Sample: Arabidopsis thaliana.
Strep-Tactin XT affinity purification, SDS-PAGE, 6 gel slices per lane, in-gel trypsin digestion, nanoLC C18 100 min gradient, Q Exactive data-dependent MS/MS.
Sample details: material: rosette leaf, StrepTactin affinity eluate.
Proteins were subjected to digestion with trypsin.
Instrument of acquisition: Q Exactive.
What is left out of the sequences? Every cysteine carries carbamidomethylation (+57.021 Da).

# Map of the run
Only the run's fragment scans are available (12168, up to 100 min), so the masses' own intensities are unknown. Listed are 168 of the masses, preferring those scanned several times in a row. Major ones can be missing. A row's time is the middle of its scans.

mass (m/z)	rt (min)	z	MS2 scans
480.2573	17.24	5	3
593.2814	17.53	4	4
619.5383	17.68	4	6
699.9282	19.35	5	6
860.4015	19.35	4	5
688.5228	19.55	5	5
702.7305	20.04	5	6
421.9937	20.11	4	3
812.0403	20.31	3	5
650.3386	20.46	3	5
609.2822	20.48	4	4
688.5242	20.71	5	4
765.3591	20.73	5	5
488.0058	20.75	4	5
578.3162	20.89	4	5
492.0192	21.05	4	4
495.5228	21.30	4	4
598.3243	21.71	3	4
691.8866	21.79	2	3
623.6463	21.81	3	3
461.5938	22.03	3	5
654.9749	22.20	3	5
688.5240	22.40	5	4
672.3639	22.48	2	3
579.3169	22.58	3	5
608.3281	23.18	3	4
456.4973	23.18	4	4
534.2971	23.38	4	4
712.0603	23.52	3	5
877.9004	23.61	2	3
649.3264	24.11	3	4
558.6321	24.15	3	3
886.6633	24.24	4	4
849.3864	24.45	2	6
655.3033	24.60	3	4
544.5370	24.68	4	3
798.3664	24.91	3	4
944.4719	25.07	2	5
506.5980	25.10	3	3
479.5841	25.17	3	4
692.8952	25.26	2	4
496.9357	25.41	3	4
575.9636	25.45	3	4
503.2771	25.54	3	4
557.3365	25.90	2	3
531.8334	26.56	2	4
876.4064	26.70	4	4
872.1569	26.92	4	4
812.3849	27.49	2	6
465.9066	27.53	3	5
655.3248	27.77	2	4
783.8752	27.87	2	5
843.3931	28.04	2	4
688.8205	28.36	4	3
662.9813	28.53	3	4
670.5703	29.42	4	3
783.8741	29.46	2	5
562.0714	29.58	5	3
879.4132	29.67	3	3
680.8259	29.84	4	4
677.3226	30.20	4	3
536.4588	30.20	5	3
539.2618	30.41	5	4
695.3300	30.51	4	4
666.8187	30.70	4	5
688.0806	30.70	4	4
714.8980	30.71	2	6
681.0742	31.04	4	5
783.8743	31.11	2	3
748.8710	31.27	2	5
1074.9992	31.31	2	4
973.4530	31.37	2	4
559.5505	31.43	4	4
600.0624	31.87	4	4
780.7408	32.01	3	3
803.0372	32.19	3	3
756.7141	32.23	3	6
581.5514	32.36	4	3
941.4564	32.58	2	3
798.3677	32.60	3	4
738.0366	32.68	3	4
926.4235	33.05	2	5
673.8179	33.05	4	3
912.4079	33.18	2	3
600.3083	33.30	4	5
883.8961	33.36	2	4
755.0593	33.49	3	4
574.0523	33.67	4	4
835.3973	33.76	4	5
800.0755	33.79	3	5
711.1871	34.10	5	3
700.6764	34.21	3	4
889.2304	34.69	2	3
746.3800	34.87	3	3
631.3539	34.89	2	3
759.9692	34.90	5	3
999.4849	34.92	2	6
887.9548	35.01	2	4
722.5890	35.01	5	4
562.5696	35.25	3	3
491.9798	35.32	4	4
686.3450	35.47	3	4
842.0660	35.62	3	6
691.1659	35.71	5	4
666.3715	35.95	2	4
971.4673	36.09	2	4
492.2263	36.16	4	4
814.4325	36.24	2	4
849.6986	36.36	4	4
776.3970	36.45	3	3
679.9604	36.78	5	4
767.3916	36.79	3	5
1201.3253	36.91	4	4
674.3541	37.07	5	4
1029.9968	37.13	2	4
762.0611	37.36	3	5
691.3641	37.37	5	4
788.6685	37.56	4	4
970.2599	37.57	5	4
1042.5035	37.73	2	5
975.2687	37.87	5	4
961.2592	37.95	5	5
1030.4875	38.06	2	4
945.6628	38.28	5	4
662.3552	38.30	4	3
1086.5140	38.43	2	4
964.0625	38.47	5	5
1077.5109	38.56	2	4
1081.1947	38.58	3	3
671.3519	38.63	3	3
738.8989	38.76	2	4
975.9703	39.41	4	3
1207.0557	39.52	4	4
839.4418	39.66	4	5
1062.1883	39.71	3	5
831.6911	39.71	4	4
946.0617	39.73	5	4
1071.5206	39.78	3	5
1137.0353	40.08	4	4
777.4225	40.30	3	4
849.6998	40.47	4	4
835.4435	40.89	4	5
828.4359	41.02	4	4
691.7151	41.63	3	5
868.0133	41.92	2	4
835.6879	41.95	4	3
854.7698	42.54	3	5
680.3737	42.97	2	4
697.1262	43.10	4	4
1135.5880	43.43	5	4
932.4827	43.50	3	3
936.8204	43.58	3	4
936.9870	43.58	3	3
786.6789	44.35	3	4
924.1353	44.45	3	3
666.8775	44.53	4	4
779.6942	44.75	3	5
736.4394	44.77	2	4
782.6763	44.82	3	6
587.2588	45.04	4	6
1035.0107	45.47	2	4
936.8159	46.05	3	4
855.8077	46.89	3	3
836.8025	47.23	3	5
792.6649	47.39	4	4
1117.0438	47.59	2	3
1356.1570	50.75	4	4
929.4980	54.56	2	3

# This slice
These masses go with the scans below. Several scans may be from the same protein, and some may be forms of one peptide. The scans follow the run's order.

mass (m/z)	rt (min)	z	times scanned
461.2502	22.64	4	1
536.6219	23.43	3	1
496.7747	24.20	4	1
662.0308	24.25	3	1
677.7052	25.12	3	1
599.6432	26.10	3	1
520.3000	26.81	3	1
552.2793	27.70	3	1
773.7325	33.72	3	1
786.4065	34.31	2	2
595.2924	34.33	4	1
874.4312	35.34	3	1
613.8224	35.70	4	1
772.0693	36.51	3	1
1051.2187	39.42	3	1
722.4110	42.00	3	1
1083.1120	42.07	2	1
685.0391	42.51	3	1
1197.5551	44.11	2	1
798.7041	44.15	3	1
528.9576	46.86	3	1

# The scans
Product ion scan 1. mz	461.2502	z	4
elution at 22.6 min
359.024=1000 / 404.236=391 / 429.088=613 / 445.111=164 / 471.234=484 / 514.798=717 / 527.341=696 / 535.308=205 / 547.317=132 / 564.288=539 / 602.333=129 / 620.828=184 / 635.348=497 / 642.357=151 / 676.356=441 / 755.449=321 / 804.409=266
Peptide candidates:
  AGKFPTLVSHQESLEAK, probable, 90%
Assignments:
  404.24 b4
  471.23 y8^2
  547.32 y5
  564.29 y10^2
  602.33 b6
  620.83 y11^2
  635.35 internal-PTLVSH
  676.36 y6
  804.41 y7

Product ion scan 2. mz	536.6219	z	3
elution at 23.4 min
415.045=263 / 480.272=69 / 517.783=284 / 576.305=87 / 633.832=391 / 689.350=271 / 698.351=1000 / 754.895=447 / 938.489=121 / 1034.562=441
Peptide candidates:
  VLETMPTRAEVYAK, probable, 90%
Assignments:
  480.27 y4
  517.78 y9^2
  633.83 y11^2
  689.35 y12-H2O^2
  698.35 y12^2
  754.90 y13^2
  1034.56 y9

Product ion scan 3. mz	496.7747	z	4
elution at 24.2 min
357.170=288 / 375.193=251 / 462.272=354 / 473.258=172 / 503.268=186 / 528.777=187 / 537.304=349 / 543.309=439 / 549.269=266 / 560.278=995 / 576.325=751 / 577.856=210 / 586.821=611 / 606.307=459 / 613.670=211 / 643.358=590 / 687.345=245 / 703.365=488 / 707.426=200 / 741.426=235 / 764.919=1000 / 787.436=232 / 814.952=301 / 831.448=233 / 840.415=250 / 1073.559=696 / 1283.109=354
Peptide candidates:
  AGEVVDKLVGANKEDLQAK, secure, 99%
Assignments:
  357.17 b4
  473.26 y8^2
  528.78 y10-NH3^2
  543.31 y15^3
  576.33 y16^3
  586.82 y11^2
  643.36 y12^2
  703.37 y6
  764.92 y14^2
  831.45 y7
  1073.56 y10

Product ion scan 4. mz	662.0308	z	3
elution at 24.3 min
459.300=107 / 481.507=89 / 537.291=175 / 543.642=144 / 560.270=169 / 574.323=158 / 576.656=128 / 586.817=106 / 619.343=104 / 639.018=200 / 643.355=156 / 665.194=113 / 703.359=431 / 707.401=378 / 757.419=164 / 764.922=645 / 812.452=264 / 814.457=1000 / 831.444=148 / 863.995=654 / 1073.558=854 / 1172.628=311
Same neutral mass as scan 3, at another charge and at about the same time. Recurring here: that scan's y6, y7, y10, y11^2, y12^2 and y14^2.
Peptide candidates:
  AGEVVDKLVGANKEDLQAK, secure, 99%
Assignments:
  459.30 y4
  537.29 y10^2
  574.32 y5
  586.82 y11^2
  619.34 y17^3
  643.36 y12^2
  703.36 y6
  707.40 y13^2
  764.92 y14^2
  812.45 b8
  814.46 y15^2
  831.44 y7
  864.00 y16^2
  1073.56 y10
  1172.63 y11

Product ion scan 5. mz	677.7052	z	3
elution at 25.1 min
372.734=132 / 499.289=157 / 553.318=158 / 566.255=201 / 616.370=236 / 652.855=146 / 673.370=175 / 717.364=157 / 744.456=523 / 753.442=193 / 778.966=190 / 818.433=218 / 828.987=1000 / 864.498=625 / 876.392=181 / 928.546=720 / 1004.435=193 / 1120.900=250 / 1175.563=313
Peptide candidates:
  SSEATEAKEAVAIKEAVAVK, probable, 90%
Assignments:
  372.73 y7^2
  616.37 y6
  744.46 y7
  828.99 y16^2
  864.50 y17^2
  1004.44 b10

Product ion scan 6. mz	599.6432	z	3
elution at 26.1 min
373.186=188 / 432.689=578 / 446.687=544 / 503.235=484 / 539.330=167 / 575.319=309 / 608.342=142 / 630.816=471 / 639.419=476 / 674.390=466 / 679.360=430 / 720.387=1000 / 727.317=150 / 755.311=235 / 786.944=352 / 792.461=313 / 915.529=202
Peptide candidates:
  SHLE(me)NCHLLAAINYK, outside chance, 35%
Assignments:
  446.69 b7^2
  503.24 b8^2
  608.34 y5
  630.82 b11^2
  727.32 a6
  755.31 b6
  792.46 y7

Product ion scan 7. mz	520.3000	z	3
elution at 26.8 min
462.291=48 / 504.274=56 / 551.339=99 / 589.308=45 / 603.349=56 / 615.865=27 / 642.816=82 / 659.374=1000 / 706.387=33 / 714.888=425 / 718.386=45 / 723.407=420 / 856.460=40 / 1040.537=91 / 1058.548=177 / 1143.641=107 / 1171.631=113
Peptide candidates:
  LQSEAVREAITTIK, probable, 90%
Assignments:
  462.29 y4
  551.34 y10^2
  615.87 y11^2
  659.37 y12^2
  714.89 y13-NH3^2
  723.41 y13^2

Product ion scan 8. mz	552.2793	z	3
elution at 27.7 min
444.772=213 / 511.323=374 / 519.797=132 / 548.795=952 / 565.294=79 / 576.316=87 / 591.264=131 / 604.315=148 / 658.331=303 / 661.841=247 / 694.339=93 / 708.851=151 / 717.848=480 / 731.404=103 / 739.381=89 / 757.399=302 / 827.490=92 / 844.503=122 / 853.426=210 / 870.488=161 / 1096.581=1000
Peptide candidates:
  AGGFPEPEIVHYNPK, probable, 90%
Assignments:
  548.80 y9^2
  576.32 internal-PEIVH
  604.32 y10-H2O^2
  658.33 y5
  661.84 y11^2
  739.38 internal-PEIVHY
  757.40 y6
  870.49 y7
  1096.58 y9

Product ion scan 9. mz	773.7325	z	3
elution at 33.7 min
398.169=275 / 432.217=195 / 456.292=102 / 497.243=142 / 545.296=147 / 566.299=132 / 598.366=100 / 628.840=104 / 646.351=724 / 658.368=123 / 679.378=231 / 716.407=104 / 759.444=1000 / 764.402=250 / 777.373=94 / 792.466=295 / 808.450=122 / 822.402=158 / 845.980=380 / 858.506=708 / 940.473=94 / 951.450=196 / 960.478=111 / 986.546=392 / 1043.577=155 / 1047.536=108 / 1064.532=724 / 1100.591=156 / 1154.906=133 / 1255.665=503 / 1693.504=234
Peptide candidates:
  SSIEKNYELPDGQVITIGAER, secure, 99%
Assignments:
  398.17 internal-PDGQ
  432.22 y4
  545.30 b5
  646.35 y6
  759.44 y7
  822.40 b7
  858.51 y8
  951.45 b8
  986.55 y9
  1043.58 y10
  1064.53 b9
  1255.67 y12

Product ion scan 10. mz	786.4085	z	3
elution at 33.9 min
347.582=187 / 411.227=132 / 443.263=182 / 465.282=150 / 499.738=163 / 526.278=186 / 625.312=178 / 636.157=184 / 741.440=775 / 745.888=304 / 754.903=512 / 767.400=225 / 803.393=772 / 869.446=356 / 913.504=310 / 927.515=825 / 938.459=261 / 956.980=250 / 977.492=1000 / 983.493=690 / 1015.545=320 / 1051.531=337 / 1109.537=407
Peptide candidates: unassigned

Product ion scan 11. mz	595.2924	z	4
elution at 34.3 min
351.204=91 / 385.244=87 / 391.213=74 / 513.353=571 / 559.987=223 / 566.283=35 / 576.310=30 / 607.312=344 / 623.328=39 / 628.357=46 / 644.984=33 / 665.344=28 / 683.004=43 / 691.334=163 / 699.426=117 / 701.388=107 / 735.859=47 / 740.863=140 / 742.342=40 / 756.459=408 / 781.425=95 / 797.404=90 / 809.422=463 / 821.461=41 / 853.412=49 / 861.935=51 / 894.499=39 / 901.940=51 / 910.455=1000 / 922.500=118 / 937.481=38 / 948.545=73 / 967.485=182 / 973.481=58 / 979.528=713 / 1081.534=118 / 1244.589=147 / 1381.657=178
Peptide candidates:
  AGGFPEPEIVHYNPKEFDFGK, secure, 99%
Assignments:
  351.20 y3
  566.28 internal-PEPEI
  607.31 y15^3
  691.33 y11^2
  740.86 y12^2
  742.34 y6
  797.40 y13^2
  853.41 y7-NH3
  861.94 y14^2
  901.94 y15-NH3^2
  910.46 y15^2
  967.49 y8
  1081.53 y9
  1244.59 y10
  1381.66 y11

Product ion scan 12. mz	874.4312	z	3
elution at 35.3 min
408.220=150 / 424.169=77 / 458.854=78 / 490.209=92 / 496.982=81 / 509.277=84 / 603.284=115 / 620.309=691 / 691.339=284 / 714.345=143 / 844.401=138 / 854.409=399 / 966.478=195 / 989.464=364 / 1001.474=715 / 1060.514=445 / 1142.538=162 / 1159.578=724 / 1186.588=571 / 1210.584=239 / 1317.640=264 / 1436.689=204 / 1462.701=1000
Peptide candidates:
  KLENNDFAGAVFEGKFYAPDNFK, probable, 90%
Assignments:
  408.22 y3
  603.28 y5-NH3
  620.31 y5
  691.34 y6
  714.35 b6
  854.41 y7
  989.46 b9
  1001.47 y8
  1060.51 b10
  1142.54 b11-NH3
  1159.58 b11
  1186.59 y10
  1462.70 y12

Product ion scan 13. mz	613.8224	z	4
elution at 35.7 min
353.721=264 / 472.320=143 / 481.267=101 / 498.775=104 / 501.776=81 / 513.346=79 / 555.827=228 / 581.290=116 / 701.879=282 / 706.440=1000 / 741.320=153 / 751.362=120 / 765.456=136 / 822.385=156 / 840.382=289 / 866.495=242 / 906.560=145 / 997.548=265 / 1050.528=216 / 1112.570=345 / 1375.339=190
Peptide candidates:
  SGDGVSHTVPIYEGFSLPHAILR, probable, 90%
Assignments:
  353.72 y6^2
  472.32 y4
  555.83 y10^2
  701.88 y12^2
  706.44 y6
  741.32 b8
  822.39 b9-H2O
  840.38 b9
  906.56 y8
  1050.53 b11

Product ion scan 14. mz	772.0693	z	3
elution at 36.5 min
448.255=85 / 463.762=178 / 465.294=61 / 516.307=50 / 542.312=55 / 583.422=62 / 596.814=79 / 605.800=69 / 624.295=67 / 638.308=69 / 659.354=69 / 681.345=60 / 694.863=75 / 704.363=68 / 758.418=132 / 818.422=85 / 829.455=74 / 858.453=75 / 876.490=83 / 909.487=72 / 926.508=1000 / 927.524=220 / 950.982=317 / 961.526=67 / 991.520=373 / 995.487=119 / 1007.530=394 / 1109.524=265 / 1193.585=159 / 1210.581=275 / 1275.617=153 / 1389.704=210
Peptide candidates:
  DGKLWDRFEGALPANQLVER, probable, 90%
Assignments:
  463.76 y8^2
  516.31 y4
  638.31 b11^2
  694.86 b12^2
  758.42 y6
  829.46 y7
  909.49 y8-NH3
  926.51 y8
  950.98 y16^2
  1007.53 y17^2
  1275.62 b11

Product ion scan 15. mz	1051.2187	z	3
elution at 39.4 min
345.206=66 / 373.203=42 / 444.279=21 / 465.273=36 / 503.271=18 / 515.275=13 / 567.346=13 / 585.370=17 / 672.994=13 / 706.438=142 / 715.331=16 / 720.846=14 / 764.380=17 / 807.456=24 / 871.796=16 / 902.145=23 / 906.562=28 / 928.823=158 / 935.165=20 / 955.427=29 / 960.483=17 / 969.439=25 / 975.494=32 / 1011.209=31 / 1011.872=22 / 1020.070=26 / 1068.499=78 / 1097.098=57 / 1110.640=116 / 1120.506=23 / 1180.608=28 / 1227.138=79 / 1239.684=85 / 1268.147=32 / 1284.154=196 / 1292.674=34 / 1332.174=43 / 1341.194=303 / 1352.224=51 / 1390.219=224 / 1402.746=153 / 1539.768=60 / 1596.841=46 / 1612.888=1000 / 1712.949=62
Compared with scan 13, this peptide measures about 699.37 Da heavier. Recurring here: that scan's y6 and y8. Shifted by that mass: that scan's b9 to 1539.77 (b16 here).
Peptide candidates:
  TTGIVLDSGDGVSHTVPIYEGFSLPHAILR, favoured, 80%
  TTGIVLDSGDGVSHTVPIYEGYALPHAILR, outside chance, 5%
Assignments for the first candidate:
  345.21 y6-NH3^2
  373.20 b4
  567.35 b6-H2O
  585.37 b6
  706.44 y6
  720.85 b15^2
  906.56 y8
  1097.10 y20^2
  1110.64 y10
  1239.68 y11
  1284.15 y24^2
  1332.17 y25-NH3^2
  1390.22 y26^2
  1402.75 y12
  1539.77 b16
  1612.89 y14

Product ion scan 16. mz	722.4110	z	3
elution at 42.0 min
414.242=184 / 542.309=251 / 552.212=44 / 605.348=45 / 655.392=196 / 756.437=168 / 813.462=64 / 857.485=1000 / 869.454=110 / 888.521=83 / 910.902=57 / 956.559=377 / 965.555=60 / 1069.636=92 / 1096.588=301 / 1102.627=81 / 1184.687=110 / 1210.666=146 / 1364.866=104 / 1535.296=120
Peptide candidates:
  MLGALQSPAINLVTTLQAPAR, probable, 90%
Assignments:
  414.24 y4
  542.31 y5
  655.39 y6
  756.44 y7
  857.49 y8
  869.45 b9
  888.52 y17-NH3^2
  956.56 y9
  1069.64 y10
  1096.59 b11

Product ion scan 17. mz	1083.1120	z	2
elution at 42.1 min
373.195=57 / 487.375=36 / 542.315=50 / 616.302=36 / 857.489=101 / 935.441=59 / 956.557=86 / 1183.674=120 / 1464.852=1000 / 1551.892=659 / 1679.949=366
Same neutral mass as scan 16, in a different charge state and at about the same time. Recurring here: scan 16's y5, y8 and y9.
Peptide candidates:
  MLGALQSPAINLVTTLQAPAR, probable, 90%
Assignments:
  373.20 b4
  542.32 y5
  857.49 y8
  956.56 y9
  1183.67 y11
  1464.85 y14
  1551.89 y15
  1679.95 y16

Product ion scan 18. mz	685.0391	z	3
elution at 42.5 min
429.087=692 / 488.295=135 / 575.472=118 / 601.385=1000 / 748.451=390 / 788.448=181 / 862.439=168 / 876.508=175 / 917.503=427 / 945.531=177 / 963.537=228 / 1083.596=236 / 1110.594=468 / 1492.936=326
Peptide candidates:
  RAFLLFQSFLDNKPLPM(ox), probable, 90%
Assignments:
  488.30 b4
  601.39 b5
  748.45 b6
  876.51 b7
  945.53 b8-H2O
  963.54 b8
  1110.59 b9

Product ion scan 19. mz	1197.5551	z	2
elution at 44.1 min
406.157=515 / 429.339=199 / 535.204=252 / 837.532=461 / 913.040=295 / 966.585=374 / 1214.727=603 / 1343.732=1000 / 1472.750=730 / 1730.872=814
Peptide candidates:
  (ac)-SFEEEEEEETFEHTLLVVR, probable, 90%
Assignments:
  406.16 b3
  535.20 b4
  837.53 y7
  966.59 y8
  1343.73 y11
  1472.75 y12
  1730.87 y14

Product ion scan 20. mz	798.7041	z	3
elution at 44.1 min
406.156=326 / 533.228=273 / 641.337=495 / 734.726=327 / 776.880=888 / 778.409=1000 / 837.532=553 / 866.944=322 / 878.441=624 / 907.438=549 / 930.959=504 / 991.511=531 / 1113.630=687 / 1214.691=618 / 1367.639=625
Peptide candidates:
  (ac)-SFEEEEEEETFEHTLLVVR, uncertain, 60%
Assignments:
  406.16 b3
  837.53 y7
  1113.63 y9
  1214.69 y10

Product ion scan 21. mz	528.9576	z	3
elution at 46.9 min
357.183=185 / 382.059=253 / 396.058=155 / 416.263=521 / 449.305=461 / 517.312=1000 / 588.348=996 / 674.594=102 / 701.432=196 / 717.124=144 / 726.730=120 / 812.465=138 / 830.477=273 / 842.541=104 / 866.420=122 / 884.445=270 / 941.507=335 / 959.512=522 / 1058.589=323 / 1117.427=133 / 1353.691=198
Peptide candidates:
  GIGEAVVEELATLGAR, secure, 99%
Assignments:
  357.18 b4
  416.26 y4
  517.31 y5
  588.35 y6
  701.43 y7
  812.47 y8-H2O
  830.48 y8
  866.42 b9-H2O
  884.45 b9
  941.51 y9-H2O
  959.51 y9
  1058.59 y10

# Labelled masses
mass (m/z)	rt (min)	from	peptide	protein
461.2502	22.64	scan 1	AGKFPTLVSHQESLEAK	RPL10AB
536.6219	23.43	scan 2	VLETMPTRAEVYAK	RPL10
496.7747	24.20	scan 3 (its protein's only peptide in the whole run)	AGEVVDKLVGANKEDLQAK	TRX4 (rests on one peptide)
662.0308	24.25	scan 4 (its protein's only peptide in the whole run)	AGEVVDKLVGANKEDLQAK	TRX4 (rests on one peptide)
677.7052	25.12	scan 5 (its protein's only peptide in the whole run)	SSEATEAKEAVAIKEAVAVK	hypothetical protein (A0A5S9TFP6) (rests on one peptide)
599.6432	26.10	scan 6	SHLE(me)NCHLLAAINYK (only a guess)	RPL10, if the peptide is right
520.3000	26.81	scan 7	LQSEAVREAITTIK	RPL10AB
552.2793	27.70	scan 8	AGGFPEPEIVHYNPK	CSP41B
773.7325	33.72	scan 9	SSIEKNYELPDGQVITIGAER	ACT8 (or a close relative)
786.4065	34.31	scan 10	no label	-
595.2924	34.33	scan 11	AGGFPEPEIVHYNPKEFDFGK	CSP41B
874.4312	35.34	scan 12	KLENNDFAGAVFEGKFYAPDNFK	RPL10
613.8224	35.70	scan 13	SGDGVSHTVPIYEGFSLPHAILR	ACT8 (or a close relative)
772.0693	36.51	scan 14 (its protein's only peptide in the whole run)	DGKLWDRFEGALPANQLVER	At1g43560 (rests on one peptide)
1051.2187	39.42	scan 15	TTGIVLDSGDGVSHTVPIYEGFSLPHAILR (uncertain)	ACT8 (or a close relative), if the peptide is right
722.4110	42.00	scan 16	MLGALQSPAINLVTTLQAPAR	RPL10
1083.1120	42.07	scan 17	MLGALQSPAINLVTTLQAPAR	RPL10
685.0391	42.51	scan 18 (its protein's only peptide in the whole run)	RAFLLFQSFLDNKPLPM(ox)	SCPL26 (rests on one peptide)
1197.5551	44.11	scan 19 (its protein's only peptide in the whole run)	(ac)-SFEEEEEEETFEHTLLVVR	At1g03900 (rests on one peptide)
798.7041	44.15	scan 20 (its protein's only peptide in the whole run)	(ac)-SFEEEEEEETFEHTLLVVR (uncertain)	At1g03900, if the peptide is right (rests on one peptide)
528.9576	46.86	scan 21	GIGEAVVEELATLGAR	SDR

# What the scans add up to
- Scans 1 and 7: 2 peptides of Large ribosomal subunit protein uL1y (RPL10AB, P59230). These scans cover residues 4-17 and 130-146 of its 216 residues.
- Scans 2, 12, 16 and 17: 3 peptides of Large ribosomal subunit protein uL10c (RPL10, Q9FY50). These scans cover residues 144-201 of its 220 residues. Scan 6 may belong here too.
- Scans 8 and 11: 2 peptides of Chloroplast stem-loop binding protein of 41 kDa b, chloroplastic (CSP41B, Q9SA52). These scans cover residues 291-311 of its 378 residues.
- Scans 9 and 13: 2 peptides of Actin-8 (ACT8, Q96293). These scans cover residues 157-179 and 236-256 of its 377 residues. Each could also come from a close relative. Scan 15 may belong here too.